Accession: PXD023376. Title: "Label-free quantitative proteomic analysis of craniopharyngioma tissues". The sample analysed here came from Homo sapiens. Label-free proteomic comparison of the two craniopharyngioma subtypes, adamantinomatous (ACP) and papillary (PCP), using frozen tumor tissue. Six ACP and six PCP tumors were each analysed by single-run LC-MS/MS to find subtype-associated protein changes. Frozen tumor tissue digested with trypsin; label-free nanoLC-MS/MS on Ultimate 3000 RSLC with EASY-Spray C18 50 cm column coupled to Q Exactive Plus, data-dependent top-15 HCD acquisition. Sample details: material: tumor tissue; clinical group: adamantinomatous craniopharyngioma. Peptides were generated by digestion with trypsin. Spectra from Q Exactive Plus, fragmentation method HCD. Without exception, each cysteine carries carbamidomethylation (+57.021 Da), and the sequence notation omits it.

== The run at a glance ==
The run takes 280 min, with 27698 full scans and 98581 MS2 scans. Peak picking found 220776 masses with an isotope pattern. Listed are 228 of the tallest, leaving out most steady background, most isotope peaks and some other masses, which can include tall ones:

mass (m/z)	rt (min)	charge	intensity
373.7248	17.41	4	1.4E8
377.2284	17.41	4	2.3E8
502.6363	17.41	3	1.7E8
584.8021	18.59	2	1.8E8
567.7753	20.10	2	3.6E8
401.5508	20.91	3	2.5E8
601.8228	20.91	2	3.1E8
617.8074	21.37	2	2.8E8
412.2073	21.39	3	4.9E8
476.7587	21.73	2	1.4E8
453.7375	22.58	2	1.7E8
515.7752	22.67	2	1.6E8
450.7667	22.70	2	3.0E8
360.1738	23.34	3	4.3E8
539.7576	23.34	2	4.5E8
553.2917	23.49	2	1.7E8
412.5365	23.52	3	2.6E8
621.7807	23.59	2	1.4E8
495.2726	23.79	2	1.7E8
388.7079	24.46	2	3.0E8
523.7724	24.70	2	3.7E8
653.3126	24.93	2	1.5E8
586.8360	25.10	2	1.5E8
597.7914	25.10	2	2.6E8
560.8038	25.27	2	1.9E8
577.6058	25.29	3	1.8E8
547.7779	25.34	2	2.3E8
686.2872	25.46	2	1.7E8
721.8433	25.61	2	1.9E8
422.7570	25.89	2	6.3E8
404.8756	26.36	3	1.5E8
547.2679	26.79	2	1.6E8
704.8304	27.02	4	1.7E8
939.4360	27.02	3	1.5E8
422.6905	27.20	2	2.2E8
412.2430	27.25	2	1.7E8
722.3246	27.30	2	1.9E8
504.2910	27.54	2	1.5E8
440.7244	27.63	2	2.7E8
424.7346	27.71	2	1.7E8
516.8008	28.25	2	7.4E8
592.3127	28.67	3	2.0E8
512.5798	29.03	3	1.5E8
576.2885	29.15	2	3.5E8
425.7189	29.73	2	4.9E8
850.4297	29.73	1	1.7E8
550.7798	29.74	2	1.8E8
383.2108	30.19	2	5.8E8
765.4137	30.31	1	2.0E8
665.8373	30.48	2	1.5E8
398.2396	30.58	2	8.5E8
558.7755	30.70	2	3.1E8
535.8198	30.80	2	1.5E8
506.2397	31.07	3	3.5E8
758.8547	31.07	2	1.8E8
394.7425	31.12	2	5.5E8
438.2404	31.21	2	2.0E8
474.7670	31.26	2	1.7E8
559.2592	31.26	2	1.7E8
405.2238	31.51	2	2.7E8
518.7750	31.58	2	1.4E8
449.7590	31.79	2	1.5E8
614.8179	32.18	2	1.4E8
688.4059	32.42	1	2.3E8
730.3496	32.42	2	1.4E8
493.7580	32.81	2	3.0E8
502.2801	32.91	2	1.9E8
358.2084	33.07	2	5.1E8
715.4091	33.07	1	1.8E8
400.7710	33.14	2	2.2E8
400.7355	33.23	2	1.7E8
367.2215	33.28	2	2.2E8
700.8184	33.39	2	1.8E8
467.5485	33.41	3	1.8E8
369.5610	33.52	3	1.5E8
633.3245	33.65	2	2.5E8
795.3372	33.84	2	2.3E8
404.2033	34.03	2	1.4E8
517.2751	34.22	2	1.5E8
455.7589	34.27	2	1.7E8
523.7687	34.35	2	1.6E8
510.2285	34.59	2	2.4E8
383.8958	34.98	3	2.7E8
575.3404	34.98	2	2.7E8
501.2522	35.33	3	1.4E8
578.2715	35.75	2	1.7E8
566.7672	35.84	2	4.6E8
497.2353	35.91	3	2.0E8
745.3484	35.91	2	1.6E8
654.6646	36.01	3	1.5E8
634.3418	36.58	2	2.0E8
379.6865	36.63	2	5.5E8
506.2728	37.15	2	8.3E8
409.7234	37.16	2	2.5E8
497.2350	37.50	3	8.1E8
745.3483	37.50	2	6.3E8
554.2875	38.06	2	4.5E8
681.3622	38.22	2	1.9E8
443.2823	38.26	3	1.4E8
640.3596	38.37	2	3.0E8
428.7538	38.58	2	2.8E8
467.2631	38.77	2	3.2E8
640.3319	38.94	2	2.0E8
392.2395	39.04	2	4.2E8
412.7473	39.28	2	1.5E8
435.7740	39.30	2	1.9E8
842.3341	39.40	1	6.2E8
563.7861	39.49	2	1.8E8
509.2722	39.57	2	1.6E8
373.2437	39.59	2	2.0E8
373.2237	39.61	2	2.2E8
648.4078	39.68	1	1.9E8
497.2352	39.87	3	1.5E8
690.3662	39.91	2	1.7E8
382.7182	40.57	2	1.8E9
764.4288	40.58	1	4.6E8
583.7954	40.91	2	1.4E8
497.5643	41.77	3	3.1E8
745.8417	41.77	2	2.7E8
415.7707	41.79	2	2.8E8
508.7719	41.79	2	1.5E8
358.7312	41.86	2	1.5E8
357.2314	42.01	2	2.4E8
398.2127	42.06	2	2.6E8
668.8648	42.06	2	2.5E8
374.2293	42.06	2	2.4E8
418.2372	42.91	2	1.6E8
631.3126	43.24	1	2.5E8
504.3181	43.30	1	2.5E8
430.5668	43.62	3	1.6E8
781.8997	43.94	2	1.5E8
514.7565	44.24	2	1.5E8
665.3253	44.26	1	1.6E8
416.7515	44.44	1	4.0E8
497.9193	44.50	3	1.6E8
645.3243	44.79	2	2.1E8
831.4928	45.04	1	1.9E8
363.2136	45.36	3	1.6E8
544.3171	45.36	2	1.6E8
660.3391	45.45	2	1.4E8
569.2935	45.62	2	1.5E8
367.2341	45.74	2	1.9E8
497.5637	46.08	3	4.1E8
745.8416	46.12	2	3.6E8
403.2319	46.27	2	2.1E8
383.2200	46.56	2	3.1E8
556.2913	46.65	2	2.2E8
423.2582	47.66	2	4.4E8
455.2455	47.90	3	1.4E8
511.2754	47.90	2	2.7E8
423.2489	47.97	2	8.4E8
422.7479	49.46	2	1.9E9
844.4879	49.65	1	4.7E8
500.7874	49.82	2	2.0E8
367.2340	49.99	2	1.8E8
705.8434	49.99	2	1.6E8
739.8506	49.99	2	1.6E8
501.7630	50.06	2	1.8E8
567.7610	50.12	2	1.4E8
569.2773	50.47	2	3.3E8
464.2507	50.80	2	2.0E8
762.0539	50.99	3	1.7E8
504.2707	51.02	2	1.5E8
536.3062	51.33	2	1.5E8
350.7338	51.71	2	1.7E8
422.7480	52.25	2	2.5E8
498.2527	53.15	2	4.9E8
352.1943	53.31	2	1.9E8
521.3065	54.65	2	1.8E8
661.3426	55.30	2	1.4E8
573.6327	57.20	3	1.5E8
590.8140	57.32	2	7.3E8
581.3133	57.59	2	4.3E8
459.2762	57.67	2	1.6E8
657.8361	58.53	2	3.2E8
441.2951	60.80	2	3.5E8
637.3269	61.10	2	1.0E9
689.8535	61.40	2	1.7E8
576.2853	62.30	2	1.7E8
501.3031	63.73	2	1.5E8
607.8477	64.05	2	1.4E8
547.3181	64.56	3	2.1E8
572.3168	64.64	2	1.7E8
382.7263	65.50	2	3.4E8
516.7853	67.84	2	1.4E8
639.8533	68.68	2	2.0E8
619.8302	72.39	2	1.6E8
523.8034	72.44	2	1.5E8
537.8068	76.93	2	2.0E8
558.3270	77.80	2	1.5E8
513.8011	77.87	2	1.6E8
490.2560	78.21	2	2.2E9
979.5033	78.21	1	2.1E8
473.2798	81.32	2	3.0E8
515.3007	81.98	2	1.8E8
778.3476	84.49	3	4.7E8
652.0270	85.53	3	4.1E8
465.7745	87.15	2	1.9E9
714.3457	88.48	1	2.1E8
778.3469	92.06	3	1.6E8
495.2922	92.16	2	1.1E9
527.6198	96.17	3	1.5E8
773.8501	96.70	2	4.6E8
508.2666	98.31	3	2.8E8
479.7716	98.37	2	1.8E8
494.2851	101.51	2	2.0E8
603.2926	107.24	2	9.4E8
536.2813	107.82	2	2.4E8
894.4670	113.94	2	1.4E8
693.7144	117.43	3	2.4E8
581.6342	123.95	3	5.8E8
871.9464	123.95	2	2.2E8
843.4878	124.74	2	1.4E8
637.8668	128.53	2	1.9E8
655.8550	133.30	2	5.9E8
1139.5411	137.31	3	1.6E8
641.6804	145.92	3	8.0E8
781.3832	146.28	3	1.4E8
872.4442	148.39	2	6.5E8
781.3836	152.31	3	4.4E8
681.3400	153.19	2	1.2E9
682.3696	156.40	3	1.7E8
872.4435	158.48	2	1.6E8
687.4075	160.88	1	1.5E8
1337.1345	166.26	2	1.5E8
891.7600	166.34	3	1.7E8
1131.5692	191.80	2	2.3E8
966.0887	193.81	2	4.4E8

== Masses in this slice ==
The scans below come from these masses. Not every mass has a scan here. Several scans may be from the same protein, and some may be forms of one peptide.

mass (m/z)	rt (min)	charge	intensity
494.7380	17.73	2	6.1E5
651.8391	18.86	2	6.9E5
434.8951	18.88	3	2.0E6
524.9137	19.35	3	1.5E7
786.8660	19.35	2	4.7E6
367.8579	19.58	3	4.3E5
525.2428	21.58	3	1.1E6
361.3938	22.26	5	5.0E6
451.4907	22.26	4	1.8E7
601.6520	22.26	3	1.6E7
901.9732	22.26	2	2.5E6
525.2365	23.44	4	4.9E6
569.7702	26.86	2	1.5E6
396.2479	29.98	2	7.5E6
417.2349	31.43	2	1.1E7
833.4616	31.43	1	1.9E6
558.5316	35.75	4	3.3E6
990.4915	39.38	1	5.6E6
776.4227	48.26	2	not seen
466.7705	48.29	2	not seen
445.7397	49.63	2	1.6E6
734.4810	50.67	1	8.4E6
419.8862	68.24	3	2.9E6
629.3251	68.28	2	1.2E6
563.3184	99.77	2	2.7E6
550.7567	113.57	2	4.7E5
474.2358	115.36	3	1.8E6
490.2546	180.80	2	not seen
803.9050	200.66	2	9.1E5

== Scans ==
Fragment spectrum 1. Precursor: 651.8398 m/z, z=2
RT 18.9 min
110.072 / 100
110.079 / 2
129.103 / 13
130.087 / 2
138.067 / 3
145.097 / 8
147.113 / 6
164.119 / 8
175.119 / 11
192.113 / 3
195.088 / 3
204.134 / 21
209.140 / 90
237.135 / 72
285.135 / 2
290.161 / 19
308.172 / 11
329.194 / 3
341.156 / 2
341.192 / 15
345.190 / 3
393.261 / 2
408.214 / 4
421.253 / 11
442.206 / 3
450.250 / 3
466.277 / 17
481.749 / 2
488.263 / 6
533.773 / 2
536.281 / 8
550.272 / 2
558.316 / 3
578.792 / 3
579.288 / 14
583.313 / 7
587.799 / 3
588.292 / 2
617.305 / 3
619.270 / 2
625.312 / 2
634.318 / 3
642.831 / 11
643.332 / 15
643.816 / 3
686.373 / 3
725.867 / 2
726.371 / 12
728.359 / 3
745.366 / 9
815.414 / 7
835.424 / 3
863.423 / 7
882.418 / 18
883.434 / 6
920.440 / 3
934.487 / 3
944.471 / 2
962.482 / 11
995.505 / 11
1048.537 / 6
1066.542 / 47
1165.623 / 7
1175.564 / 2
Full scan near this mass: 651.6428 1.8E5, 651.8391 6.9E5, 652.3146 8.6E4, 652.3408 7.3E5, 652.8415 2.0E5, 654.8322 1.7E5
Sequence: HVALHQEFHGK (99%)
Peak identities: 110.072 = H immonium; 129.103 = y1-H2O; 130.087 = y1-NH3; 147.113 = y1; 195.088 = int. HG; 204.134 = y2; 209.140 = a2; 237.135 = b2; 285.135 = int. FH; 290.161 = b3-H2O; 308.172 = b3; 341.192 = y3; 393.261 = a4; 408.214 = b7(2+); 421.253 = b4; 450.250 = int. ALHQ; 481.749 = b8(2+); 488.263 = y4; 533.773 = y9(2+); 550.272 = b9(2+); 558.316 = b5; 578.792 = b10(2+); 583.313 = y10(2+); 617.305 = y5; 642.831 = p-H2O(2+); 643.332 = p-NH3(2+); 686.373 = b6; 745.366 = y6; 815.414 = b7; 882.418 = y7; 934.487 = a8; 944.471 = b8-H2O; 962.482 = b8; 995.505 = y8; 1048.537 = y9-H2O; 1066.542 = y9; 1165.623 = y10

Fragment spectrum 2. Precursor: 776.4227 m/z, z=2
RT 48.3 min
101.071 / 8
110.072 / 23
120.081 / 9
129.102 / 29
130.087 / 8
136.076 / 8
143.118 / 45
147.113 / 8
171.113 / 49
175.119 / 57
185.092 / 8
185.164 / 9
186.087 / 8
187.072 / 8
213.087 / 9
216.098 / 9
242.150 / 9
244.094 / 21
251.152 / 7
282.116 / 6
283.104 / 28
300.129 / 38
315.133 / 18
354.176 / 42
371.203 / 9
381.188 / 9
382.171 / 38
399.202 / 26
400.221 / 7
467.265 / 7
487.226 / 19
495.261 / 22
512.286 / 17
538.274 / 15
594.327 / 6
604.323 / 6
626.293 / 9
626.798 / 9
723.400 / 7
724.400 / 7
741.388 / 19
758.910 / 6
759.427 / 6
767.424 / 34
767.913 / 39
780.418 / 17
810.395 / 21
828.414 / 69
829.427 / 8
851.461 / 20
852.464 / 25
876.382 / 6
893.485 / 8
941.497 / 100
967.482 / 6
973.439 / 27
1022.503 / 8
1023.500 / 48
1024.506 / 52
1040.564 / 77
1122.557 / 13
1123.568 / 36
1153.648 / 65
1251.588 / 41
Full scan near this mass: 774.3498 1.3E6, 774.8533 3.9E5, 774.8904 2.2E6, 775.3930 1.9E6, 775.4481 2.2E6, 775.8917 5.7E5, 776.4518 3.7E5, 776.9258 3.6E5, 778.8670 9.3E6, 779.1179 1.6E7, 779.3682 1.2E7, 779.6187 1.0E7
Sequence: QGNVLVISHQAVMR (99%)
Peak identities: 101.071 = a1; 110.072 = H immonium; 143.118 = int. AV-CO; 171.113 = int. AV; 175.119 = y1; 186.087 = b2; 282.116 = b3-H2O; 283.104 = b3-NH3; 300.129 = b3; 371.203 = a4; 381.188 = b4-H2O; 382.171 = b4-NH3; 399.202 = b4; 495.261 = b5-NH3; 512.286 = b5; 594.327 = b6-NH3; 604.323 = y5; 741.388 = y6; 767.424 = p-H2O(2+); 767.913 = p-NH3(2+); 810.395 = y7-H2O; 828.414 = y7; 941.497 = y8; 1040.564 = y9; 1153.648 = y10

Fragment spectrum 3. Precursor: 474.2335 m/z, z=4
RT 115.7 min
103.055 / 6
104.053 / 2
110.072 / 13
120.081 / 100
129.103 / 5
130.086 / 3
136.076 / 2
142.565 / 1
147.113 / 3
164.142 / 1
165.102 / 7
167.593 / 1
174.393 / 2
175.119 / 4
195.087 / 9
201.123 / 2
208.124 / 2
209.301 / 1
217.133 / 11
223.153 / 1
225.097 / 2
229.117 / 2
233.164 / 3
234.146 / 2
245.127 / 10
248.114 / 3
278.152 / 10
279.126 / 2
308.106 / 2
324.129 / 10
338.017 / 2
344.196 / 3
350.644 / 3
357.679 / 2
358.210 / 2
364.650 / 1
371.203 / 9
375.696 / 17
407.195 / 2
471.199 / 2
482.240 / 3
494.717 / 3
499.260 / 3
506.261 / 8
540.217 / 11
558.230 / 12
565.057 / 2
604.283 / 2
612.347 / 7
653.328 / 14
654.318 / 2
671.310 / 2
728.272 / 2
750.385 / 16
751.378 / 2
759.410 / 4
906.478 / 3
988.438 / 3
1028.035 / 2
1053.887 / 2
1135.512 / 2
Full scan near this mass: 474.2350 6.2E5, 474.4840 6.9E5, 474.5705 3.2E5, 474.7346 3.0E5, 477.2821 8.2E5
Sequence: FCADHPFLFFIQHSK (99%)
Peak identities: 110.072 = H immonium; 120.081 = F immonium; 129.103 = y1-H2O; 130.086 = y1-NH3; 147.113 = y1; 217.133 = int. PF-CO; 225.097 = int. HS; 234.146 = y2; 245.127 = int. PF; 308.106 = b2; 358.210 = int. PFL; 364.650 = b6(2+); 371.203 = y3; 482.240 = y4-NH3; 494.717 = b8(2+); 499.260 = y4; 612.347 = y5; 728.272 = b6; 759.410 = y6; 906.478 = y7; 988.438 = b8; 1135.512 = b9
Further peaks fit a co-eluting peptide: GHEFSIPFVEMK, charge 3, m/z 474.24; its peaks: 195.087 = b2; 278.152 = y2; 324.129 = b3; 407.195 = y3; 471.199 = b4; 506.261 = y4; 558.230 = b5; 653.328 = y5; 671.310 = b6; 750.385 = y6

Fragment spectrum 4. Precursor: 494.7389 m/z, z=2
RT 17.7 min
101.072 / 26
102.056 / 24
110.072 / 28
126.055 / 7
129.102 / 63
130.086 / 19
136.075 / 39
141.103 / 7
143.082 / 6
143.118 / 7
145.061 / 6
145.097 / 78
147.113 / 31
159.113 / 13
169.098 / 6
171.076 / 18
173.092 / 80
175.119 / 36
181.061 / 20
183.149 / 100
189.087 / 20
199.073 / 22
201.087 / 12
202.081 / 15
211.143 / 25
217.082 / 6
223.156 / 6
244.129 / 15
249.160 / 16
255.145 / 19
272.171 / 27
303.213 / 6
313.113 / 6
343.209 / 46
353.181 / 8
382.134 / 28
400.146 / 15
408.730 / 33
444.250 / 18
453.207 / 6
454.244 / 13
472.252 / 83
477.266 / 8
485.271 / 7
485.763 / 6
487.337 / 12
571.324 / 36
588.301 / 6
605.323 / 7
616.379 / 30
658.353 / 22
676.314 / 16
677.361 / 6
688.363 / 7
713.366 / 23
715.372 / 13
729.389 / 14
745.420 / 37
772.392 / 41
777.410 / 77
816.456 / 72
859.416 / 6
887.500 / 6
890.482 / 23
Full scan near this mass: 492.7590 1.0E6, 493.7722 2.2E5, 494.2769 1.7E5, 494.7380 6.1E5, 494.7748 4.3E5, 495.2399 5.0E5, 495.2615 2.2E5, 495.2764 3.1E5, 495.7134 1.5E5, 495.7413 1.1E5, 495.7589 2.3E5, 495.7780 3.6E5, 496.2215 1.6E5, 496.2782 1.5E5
Sequence: ESGGSVEAPR (99%)
Peak identities: 102.056 = a1; 175.119 = y1; 189.087 = a2; 199.073 = b2-H2O; 202.081 = int. SGG; 217.082 = b2; 244.129 = int. GSV; 255.145 = y2-NH3; 272.171 = y2; 313.113 = b4-H2O; 343.209 = y3; 400.146 = b5-H2O; 454.244 = y4-H2O; 472.252 = y4; 571.324 = y5; 658.353 = y6; 715.372 = y7; 772.392 = y8

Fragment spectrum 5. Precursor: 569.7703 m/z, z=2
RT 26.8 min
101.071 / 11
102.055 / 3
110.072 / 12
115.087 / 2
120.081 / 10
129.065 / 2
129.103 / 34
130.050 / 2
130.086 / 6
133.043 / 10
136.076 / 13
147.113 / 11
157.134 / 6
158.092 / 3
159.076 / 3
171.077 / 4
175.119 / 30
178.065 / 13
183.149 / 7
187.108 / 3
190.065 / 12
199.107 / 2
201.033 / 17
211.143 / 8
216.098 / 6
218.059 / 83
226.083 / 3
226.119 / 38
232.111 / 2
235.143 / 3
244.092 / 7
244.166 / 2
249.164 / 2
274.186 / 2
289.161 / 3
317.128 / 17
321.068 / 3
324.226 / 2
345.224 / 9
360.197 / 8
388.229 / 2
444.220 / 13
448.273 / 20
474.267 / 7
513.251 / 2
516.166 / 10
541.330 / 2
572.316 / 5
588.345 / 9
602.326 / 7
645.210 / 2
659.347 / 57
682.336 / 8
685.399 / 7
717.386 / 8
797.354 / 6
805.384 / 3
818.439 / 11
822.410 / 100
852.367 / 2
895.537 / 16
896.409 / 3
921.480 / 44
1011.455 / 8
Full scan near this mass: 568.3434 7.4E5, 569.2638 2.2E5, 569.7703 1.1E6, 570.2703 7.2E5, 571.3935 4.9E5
Sequence: GCVYGQEAVR (99%)
Peak identities: 101.071 = Q immonium; 102.055 = E immonium; 133.043 = C(cam) immonium; 136.076 = Y immonium; 158.092 = y1-NH3; 175.119 = y1; 190.065 = a2; 218.059 = b2; 274.186 = y2; 317.128 = b3; 345.224 = y3; 474.267 = y4; 602.326 = y5; 659.347 = y6; 805.384 = y7-NH3; 822.410 = y7; 921.480 = y8

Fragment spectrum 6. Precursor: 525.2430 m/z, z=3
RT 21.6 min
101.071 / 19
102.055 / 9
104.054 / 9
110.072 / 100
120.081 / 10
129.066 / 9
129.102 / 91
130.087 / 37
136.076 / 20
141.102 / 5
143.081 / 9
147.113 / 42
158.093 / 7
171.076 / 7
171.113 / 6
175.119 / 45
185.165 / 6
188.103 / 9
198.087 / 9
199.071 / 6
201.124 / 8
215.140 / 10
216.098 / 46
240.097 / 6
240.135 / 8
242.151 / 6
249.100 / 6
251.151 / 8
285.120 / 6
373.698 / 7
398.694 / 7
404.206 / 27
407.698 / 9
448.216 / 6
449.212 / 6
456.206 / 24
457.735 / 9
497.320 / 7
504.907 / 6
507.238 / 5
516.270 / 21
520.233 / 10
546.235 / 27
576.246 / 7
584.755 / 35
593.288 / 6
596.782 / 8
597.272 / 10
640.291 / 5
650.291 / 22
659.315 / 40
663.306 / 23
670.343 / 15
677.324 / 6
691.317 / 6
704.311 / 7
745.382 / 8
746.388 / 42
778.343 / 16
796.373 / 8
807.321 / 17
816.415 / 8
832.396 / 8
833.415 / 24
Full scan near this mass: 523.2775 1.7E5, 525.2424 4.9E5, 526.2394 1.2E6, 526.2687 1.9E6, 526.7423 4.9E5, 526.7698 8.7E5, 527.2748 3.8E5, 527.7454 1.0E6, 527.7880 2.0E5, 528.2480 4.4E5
Sequence: RMEELHN(deam)QEMQK (99%)
Peak identities: 101.071 = Q immonium; 102.055 = E immonium; 104.054 = M immonium; 110.072 = H immonium; 129.102 = y1-H2O; 130.087 = y1-NH3; 147.113 = y1; 398.694 = b6(2+); 456.206 = b7(2+); 520.233 = b8(2+); 546.235 = b4; 576.246 = b9-NH3(2+); 584.755 = b9(2+); 659.315 = b5; 663.306 = y5; 778.343 = y6; 796.373 = b6

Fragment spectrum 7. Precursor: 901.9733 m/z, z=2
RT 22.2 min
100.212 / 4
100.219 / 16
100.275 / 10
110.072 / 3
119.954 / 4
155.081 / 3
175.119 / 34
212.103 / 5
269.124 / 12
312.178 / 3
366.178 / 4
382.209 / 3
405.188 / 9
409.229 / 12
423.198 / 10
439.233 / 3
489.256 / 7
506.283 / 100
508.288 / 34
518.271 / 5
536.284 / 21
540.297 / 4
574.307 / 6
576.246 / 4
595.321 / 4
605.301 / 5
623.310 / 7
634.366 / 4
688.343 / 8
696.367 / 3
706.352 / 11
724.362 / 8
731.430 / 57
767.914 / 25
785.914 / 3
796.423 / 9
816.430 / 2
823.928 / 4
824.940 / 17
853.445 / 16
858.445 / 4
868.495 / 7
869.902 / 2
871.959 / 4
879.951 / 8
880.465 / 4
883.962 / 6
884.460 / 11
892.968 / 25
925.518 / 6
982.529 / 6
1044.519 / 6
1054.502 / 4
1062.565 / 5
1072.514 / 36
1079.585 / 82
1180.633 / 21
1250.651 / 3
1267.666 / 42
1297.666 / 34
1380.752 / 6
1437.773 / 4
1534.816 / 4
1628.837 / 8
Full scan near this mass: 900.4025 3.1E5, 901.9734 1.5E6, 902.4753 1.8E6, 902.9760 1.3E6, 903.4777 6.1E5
Sequence: PGGGPGLSTPGGHPKPPHR (99%)
Peak identities: 110.072 = H immonium; 155.081 = b2; 175.119 = y1; 212.103 = b3; 269.124 = b4; 312.178 = y2; 366.178 = b5; 405.188 = b6-H2O; 409.229 = y3; 423.198 = b6; 489.256 = y4-NH3; 506.283 = y4; 508.288 = a7; 518.271 = b7-H2O; 536.284 = b7; 540.297 = y10(2+); 574.307 = int. PGGHPK; 595.321 = a8; 605.301 = b8-H2O; 623.310 = b8; 696.367 = a9; 706.352 = b9-H2O; 724.362 = b9; 731.430 = y6; 767.914 = y15(2+); 796.423 = y16(2+); 816.430 = y17-NH3(2+); 824.940 = y17(2+); 853.445 = y18(2+); 868.495 = y7; 892.968 = p-H2O(2+); 925.518 = y8; 982.529 = y9; 1044.519 = a13; 1054.502 = b13-H2O; 1062.565 = y10-NH3; 1072.514 = b13; 1079.585 = y10; 1180.633 = y11; 1250.651 = y12-NH3; 1267.666 = y12; 1297.666 = b15; 1380.752 = y13; 1437.773 = y14; 1534.816 = y15; 1628.837 = b18

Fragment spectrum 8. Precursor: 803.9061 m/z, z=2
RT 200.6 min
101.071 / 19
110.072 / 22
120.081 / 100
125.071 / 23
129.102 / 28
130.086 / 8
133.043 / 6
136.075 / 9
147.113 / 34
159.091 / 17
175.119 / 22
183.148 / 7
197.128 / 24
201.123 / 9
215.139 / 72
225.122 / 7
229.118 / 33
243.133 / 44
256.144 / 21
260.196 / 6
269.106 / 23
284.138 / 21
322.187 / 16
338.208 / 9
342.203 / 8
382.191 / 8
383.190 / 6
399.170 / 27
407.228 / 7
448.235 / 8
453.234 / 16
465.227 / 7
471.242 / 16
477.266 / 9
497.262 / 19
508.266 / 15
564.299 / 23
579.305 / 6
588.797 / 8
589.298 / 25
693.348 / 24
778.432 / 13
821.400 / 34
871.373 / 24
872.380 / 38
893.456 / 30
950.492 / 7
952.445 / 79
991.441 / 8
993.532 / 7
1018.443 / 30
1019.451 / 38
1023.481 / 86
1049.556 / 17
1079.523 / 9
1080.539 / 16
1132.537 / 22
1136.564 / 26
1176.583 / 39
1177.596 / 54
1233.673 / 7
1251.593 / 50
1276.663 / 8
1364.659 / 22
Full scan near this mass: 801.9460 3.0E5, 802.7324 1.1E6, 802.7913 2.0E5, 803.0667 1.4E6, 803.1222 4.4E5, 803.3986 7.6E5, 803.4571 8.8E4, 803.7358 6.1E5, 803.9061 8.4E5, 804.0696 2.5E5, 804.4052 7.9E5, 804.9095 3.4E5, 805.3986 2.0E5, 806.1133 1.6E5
Sequence: ELLDLAMQNAWFR (99%)
Peak identities: 101.071 = Q immonium; 120.081 = F immonium; 159.091 = W immonium; 175.119 = y1; 201.123 = int. LD-CO; 215.139 = a2; 225.122 = b2-H2O; 229.118 = int. LD; 243.133 = b2; 322.187 = y2; 338.208 = b3-H2O; 342.203 = int. LLD; 453.234 = b4-H2O; 471.242 = b4; 508.266 = y3; 579.305 = y4; 693.348 = y5; 821.400 = y6; 952.445 = y7; 1023.481 = y8; 1136.564 = y9; 1251.593 = y10

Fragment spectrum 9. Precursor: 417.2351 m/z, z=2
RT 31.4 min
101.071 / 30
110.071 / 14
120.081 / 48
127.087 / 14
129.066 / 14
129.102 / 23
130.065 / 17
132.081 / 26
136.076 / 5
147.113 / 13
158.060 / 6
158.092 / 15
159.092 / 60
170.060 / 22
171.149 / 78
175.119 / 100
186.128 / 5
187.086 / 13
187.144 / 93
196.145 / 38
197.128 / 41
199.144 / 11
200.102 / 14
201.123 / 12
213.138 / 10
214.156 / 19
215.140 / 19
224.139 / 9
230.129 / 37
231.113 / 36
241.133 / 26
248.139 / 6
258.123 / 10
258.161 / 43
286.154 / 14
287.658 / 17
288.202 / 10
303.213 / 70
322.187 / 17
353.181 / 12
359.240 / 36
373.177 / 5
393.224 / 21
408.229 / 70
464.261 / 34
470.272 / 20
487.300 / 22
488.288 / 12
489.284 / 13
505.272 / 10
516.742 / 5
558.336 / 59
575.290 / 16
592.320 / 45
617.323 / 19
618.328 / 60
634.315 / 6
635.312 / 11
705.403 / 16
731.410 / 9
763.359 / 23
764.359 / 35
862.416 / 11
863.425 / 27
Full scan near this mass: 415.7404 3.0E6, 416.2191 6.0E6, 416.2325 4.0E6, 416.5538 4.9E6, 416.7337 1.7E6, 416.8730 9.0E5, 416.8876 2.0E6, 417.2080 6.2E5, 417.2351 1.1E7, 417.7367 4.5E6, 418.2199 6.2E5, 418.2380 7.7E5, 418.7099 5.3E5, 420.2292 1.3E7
Sequence: QFAQALR (99%)
Peak identities: 101.071 = a1; 120.081 = F immonium; 158.092 = y1-NH3; 175.119 = y1; 248.139 = a2; 258.123 = b2-H2O; 288.202 = y2; 359.240 = y3; 408.229 = p-H2O(2+); 470.272 = y4-NH3; 487.300 = y4; 558.336 = y5; 705.403 = y6

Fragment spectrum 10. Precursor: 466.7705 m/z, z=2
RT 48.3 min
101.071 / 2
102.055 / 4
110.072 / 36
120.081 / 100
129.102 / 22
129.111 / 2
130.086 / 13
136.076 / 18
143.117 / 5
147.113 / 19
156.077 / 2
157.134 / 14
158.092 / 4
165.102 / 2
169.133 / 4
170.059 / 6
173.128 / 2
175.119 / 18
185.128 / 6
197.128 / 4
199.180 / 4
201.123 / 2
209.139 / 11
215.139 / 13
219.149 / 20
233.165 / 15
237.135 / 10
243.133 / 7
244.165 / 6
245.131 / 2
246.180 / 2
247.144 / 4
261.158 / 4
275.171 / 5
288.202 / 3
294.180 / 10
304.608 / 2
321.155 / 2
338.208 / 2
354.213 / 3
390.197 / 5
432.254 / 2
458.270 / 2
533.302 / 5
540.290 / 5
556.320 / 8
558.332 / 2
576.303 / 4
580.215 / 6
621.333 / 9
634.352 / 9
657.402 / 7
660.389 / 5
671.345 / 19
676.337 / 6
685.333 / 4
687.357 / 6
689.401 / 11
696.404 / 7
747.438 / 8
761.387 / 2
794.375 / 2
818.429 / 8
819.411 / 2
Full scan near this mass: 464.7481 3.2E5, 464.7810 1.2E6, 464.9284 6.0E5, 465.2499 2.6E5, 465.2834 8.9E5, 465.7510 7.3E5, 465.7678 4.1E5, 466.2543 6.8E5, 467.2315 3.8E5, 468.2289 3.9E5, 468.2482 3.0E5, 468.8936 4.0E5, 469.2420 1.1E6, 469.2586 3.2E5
Sequence: HVVFGFVK (95%)
Peak identities: 110.072 = H immonium; 120.081 = F immonium; 129.102 = y1-H2O; 130.086 = y1-NH3; 147.113 = y1; 209.139 = a2; 237.135 = b2; 246.180 = y2; 540.290 = b5; 687.357 = b6; 696.404 = y6

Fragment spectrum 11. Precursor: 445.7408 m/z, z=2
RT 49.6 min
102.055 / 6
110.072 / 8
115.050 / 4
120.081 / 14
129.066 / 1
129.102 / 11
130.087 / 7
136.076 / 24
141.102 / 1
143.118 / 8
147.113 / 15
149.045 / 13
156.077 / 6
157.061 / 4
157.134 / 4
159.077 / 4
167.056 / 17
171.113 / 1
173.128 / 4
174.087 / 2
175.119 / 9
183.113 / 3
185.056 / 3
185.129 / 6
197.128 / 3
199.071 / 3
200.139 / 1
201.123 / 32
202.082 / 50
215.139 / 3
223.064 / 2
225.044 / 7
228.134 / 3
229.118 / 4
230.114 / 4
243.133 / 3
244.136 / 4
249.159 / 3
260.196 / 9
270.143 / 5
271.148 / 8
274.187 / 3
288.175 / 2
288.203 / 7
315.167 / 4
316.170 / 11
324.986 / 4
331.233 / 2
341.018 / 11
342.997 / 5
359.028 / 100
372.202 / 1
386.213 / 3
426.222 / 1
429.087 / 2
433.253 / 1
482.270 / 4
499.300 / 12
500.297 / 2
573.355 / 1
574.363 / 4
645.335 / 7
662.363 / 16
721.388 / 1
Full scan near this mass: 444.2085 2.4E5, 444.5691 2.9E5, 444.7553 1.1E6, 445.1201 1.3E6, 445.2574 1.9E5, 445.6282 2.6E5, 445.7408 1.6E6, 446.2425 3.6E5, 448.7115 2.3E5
Sequence: not identified

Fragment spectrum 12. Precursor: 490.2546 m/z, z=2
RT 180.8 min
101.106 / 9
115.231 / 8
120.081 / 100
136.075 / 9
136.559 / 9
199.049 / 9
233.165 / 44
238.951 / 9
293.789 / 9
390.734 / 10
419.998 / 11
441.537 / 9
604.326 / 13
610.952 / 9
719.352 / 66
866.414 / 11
Sequence: MAATRCLR picked at isotope +1 (60%)
Peak identities: 604.326 = y4

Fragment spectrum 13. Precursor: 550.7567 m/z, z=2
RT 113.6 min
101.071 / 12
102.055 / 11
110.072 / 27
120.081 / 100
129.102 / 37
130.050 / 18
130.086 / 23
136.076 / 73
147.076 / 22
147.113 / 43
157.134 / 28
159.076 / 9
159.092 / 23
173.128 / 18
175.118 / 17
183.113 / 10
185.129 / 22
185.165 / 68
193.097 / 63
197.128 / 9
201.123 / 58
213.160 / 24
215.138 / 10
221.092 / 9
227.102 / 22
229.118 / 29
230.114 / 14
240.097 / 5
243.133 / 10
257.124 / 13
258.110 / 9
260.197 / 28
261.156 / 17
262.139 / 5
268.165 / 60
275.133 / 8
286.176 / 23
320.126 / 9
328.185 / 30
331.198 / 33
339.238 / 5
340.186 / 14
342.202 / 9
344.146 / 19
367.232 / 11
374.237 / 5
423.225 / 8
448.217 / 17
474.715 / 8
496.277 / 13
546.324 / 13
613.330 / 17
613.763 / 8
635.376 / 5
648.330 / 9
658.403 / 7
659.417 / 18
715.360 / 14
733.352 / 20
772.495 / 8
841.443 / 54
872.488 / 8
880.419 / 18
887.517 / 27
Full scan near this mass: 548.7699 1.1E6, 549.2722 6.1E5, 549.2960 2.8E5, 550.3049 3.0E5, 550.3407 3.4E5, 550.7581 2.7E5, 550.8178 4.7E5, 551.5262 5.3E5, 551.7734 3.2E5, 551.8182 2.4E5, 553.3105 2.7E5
Sequence: GYFGDIWDK (99%)
Peak identities: 120.081 = F immonium; 129.102 = y1-H2O; 130.086 = y1-NH3; 136.076 = Y immonium; 147.113 = y1; 159.092 = W immonium; 193.097 = a2; 221.092 = b2; 262.139 = y2; 320.126 = int. FGD; 448.217 = y3; 733.352 = y6; 880.419 = y7

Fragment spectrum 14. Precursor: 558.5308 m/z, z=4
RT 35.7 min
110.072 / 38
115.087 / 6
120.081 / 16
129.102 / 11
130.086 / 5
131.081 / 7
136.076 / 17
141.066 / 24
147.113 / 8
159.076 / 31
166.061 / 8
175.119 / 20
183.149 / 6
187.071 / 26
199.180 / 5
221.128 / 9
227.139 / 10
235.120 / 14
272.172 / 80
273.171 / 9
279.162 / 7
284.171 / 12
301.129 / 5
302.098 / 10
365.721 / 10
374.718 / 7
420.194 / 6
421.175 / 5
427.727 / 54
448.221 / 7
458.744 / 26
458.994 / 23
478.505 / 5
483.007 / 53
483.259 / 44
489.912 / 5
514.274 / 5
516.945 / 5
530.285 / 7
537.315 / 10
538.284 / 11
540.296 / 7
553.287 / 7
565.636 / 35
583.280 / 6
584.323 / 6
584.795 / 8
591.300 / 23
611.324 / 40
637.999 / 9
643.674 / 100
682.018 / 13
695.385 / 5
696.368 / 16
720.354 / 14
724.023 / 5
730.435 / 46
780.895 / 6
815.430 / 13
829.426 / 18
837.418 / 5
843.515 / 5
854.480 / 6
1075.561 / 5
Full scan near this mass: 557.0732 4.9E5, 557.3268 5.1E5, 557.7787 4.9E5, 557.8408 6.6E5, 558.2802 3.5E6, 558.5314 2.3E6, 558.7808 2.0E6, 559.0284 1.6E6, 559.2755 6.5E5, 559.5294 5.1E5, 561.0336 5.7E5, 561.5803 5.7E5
Sequence: ADDPHFRPLPTEPAEREPR picked at isotope +1 (99%)
Peak identities: 110.072 = H immonium; 120.081 = F immonium; 159.076 = a2; 175.119 = y1; 187.071 = b2; 235.120 = int. PH; 272.172 = y2; 279.162 = y4(2+); 302.098 = b3; 420.194 = b7(2+); 427.727 = y7(2+); 483.007 = y16(4+); 483.259 = y16(4+) 13C; 538.284 = int. PLPTE; 565.636 = y14(3+); 583.280 = int. PAERE; 591.300 = y10(2+); 611.324 = y15(3+); 643.674 = y16(3+); 682.018 = y17(3+); 696.368 = y12(2+); 720.354 = y18(3+); 837.418 = y7-NH3

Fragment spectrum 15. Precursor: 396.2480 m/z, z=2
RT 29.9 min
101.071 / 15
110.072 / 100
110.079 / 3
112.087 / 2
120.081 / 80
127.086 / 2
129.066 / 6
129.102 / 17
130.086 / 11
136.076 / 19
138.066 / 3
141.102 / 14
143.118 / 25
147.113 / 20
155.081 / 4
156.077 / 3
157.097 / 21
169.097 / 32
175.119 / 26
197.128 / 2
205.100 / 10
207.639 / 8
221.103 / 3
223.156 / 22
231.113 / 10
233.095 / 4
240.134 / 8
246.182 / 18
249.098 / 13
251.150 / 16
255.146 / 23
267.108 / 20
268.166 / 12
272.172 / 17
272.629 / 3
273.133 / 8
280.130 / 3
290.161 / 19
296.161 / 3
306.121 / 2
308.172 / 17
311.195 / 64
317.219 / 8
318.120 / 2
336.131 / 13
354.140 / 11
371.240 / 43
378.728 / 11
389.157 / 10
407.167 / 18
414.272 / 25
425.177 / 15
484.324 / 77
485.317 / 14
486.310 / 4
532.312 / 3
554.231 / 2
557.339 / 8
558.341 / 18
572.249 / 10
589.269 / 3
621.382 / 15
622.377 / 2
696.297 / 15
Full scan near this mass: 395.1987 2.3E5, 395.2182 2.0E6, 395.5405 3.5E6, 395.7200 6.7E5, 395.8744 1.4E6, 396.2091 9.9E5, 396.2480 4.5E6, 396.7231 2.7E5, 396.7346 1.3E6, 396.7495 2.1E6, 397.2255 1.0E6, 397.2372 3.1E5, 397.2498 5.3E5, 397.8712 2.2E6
Sequence: GLHIVPR (99%)
Peak identities: 110.072 = H immonium; 112.087 = R-NH3 immonium; 143.118 = a2; 175.119 = y1; 197.128 = int. VP; 223.156 = int. LH-CO; 251.150 = int. LH; 255.146 = y2-NH3; 272.172 = y2; 290.161 = b3-H2O; 308.172 = b3; 311.195 = y5(2+); 371.240 = y3; 484.324 = y4; 621.382 = y5
Further peaks fit a co-eluting peptide: EHSAFQAPAVK, charge 3, m/z 395.54; its peaks: 147.113 = y1; 246.182 = y2; 267.108 = b2; 317.219 = y3; 354.140 = b3; 414.272 = y4; 425.177 = b4; 572.249 = b5

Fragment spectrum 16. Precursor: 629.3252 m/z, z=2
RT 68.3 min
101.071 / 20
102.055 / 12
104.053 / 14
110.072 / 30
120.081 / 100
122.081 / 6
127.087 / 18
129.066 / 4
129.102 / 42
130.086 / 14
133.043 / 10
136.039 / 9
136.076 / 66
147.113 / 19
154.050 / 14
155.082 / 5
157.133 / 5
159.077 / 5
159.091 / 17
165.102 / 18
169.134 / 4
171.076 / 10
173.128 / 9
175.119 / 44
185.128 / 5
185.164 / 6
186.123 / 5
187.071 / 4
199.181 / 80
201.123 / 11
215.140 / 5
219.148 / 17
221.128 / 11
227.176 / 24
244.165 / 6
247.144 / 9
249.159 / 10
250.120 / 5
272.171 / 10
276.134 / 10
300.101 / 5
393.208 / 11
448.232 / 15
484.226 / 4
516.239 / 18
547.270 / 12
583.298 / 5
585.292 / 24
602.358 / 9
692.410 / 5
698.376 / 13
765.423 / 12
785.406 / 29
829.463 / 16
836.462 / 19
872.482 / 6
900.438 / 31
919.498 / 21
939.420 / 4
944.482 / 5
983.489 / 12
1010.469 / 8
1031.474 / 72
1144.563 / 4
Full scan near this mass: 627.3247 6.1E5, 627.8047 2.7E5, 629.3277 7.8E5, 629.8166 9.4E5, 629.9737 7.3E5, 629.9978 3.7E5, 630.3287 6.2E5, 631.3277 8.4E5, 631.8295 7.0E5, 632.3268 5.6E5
Sequence: LIMDSLHMAAR (99%)
Peak identities: 104.053 = M immonium; 110.072 = H immonium; 175.119 = y1; 199.181 = a2; 227.176 = b2; 393.208 = y7(2+); 448.232 = y4; 516.239 = y9(2+); 585.292 = y5; 698.376 = y6; 785.406 = y7; 900.438 = y8; 1031.474 = y9; 1144.563 = y10

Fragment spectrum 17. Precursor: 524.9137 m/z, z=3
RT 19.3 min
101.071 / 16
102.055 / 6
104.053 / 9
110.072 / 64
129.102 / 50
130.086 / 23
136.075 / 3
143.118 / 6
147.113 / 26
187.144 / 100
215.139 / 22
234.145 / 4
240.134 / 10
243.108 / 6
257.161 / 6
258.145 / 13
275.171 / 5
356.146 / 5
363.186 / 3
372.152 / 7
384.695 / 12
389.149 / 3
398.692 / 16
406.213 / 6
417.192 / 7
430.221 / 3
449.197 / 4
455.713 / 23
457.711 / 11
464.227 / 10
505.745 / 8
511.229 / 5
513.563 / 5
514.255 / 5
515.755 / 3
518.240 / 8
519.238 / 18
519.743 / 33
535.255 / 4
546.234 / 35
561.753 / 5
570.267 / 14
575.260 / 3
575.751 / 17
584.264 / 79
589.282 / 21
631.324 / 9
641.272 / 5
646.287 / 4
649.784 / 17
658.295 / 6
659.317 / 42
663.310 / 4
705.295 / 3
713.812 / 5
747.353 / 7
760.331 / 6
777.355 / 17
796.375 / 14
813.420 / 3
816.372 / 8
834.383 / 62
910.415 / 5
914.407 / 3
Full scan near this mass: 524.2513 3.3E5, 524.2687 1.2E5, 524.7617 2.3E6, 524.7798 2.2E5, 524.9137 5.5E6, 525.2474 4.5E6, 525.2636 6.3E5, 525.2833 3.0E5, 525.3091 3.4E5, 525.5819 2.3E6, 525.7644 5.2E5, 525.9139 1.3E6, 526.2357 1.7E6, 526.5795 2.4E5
Against scan 6, the neutral mass is about 0.99 Da lighter. The peaks in common include scan 6's b4, b5, b6, b6(2+), y1 and y5. Moved by the same mass, divided by the ion's charge: scan 6's b7(2+) to 455.713, b8(2+) to 519.743, b9(2+) to 584.264, y6 to 777.355.
Sequence: RMEELHNQEMQK (99%)
Peak identities: 101.071 = Q immonium; 102.055 = E immonium; 104.053 = M immonium; 110.072 = H immonium; 129.102 = y1-H2O; 130.086 = y1-NH3; 147.113 = y1; 243.108 = int. NQ; 257.161 = y2-H2O; 258.145 = y2-NH3; 275.171 = y2; 372.152 = int. NQE; 389.149 = int. QEM; 398.692 = b6(2+); 406.213 = y3; 417.192 = b3; 449.197 = y7-NH3(2+); 455.713 = b7(2+); 457.711 = y7(2+); 505.745 = y8-NH3(2+); 511.229 = b8-NH3(2+); 514.255 = y8(2+); 518.240 = a4; 519.238 = p-NH3(3+); 519.743 = b8(2+); 535.255 = y4; 546.234 = b4; 575.260 = b9-H2O(2+); 575.751 = b9-NH3(2+); 584.264 = b9(2+); 631.324 = a5; 641.272 = b10-NH3(2+); 646.287 = y5-NH3; 649.784 = b10(2+); 659.317 = b5; 663.310 = y5; 705.295 = b11-NH3(2+); 713.812 = b11(2+); 760.331 = y6-NH3; 777.355 = y6; 796.375 = b6; 910.415 = b7; 914.407 = y7
Further peaks fit a co-eluting peptide: TLSGTPEESK, charge 2, m/z 524.76; its peaks: 215.139 = b2; 234.145 = y2; 363.186 = y3; 589.282 = y5; 747.353 = y7; 834.383 = y8

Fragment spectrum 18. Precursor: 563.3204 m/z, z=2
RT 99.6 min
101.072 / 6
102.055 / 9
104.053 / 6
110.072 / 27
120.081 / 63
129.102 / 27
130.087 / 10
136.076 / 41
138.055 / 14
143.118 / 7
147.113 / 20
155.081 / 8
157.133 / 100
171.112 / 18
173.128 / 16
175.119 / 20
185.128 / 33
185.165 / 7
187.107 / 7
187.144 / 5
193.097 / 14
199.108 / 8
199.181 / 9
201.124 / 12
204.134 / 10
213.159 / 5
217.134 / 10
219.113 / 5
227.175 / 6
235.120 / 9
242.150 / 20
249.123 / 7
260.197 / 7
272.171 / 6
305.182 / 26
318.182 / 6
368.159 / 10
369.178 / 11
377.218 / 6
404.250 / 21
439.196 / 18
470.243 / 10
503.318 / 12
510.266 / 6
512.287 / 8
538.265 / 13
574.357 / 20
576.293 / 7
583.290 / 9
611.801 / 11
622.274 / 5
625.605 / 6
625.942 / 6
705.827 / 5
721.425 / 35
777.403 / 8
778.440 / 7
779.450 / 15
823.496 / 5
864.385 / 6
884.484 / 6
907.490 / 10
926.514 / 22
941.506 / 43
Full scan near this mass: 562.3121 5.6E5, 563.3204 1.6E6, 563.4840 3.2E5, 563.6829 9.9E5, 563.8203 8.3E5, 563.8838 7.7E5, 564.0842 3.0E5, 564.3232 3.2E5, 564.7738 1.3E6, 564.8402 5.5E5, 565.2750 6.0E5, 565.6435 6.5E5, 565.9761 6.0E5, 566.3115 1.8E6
Sequence: ALGYFAVVTGK (99%)
Peak identities: 120.081 = F immonium; 129.102 = y1-H2O; 130.087 = y1-NH3; 136.076 = Y immonium; 143.118 = int. LG-CO; 147.113 = y1; 157.133 = a2; 171.112 = int. LG; 173.128 = int. VT-CO; 185.128 = b2; 187.107 = y2-NH3; 201.124 = int. VT; 204.134 = y2; 219.113 = int. FA; 242.150 = b3; 305.182 = y3; 318.182 = int. FAV; 368.159 = int. GYF; 404.250 = y4; 439.196 = int. GYFA; 503.318 = y5; 574.357 = y6; 721.425 = y7; 884.484 = y8; 941.506 = y9

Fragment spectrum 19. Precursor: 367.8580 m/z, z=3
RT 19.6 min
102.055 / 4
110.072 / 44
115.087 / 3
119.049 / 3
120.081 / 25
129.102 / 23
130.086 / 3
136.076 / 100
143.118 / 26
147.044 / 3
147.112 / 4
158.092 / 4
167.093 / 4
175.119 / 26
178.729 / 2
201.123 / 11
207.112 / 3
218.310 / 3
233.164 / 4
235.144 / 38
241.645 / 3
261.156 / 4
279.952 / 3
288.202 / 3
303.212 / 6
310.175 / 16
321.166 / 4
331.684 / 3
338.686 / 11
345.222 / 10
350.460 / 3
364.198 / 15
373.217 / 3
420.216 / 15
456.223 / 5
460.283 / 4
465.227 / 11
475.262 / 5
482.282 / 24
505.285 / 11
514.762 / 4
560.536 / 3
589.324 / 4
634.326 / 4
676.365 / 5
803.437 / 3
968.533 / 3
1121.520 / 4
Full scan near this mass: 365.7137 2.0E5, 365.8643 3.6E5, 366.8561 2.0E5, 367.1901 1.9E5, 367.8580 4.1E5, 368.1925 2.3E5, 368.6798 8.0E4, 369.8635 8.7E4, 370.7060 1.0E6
Sequence: YVYGHHGIR (99%)
Peak identities: 110.072 = H immonium; 136.076 = Y immonium; 158.092 = y1-NH3; 175.119 = y1; 235.144 = a2; 241.645 = y4(2+); 288.202 = y2; 310.175 = y5(2+); 338.686 = y6(2+); 345.222 = y3; 420.216 = y7(2+); 482.282 = y4; 676.365 = y6

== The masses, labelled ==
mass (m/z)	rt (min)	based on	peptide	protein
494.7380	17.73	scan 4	ESGGSVEAPR	RPH3AL
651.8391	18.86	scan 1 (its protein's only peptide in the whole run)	HVALHQEFHGK	FMC1 (rests on one peptide)
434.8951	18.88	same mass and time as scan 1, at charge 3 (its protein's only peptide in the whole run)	HVALHQEFHGK	FMC1 (rests on one peptide)
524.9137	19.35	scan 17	RMEELHNQEMQK	SFPQ
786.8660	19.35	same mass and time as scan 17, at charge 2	RMEELHNQEMQK	SFPQ
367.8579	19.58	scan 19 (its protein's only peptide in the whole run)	YVYGHHGIR	SLC25A16 (rests on one peptide)
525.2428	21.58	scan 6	RMEELHN(deam)QEMQK	SFPQ
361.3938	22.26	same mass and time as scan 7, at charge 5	PGGGPGLSTPGGHPKPPHR	SFPQ
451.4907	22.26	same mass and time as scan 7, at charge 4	PGGGPGLSTPGGHPKPPHR	SFPQ
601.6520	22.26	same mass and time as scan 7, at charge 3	PGGGPGLSTPGGHPKPPHR	SFPQ
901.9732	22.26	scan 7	PGGGPGLSTPGGHPKPPHR	SFPQ
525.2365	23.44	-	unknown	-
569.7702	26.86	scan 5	GCVYGQEAVR	FAAH
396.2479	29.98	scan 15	GLHIVPR	CHID1
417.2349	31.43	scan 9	QFAQALR	PFKFB2
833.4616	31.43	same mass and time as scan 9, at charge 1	QFAQALR	PFKFB2
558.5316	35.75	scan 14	ADDPHFRPLPTEPAEREPR picked at isotope +1	RPH3AL
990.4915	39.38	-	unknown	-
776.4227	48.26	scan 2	QGNVLVISHQAVMR	PFKFB2
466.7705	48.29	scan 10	HVVFGFVK	RANBP2
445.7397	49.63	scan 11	unknown	-
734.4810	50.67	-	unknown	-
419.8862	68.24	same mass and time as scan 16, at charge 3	LIMDSLHMAAR	MFN2
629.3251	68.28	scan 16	LIMDSLHMAAR	MFN2
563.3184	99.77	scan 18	ALGYFAVVTGK	OPA1
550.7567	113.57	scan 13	GYFGDIWDK	FAAH
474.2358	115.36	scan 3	FCADHPFLFFIQHSK	SERPINB6
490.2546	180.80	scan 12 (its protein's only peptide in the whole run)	MAATRCLR picked at isotope +1 (uncertain)	MRPL58, if the peptide is right (rests on one peptide)
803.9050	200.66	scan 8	ELLDLAMQNAWFR	DDX42

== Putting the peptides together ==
- Scans 2 and 9: 2 peptides of 6-phosphofructo-2-kinase/fructose-2,6-bisphosphatase 2 (PFKFB2, O60825). These scans cover residues 280-286 and 383-396 of its 505 residues.
- Scans 4 and 14: 2 peptides of Rab effector Noc2 (RPH3AL, Q9UNE2). These scans cover residues 172-190 and 241-250 of its 315 residues.
- Scans 5 and 13: 2 peptides of Fatty-acid amide hydrolase 1 (FAAH, O00519). These scans cover residues 268-277 and 525-533 of its 579 residues.
- Scans 6, 7 and 17: 2 peptides of Splicing factor, proline- and glutamine-rich (SFPQ, P23246). These scans cover residues 218-236 and 548-559 of its 707 residues.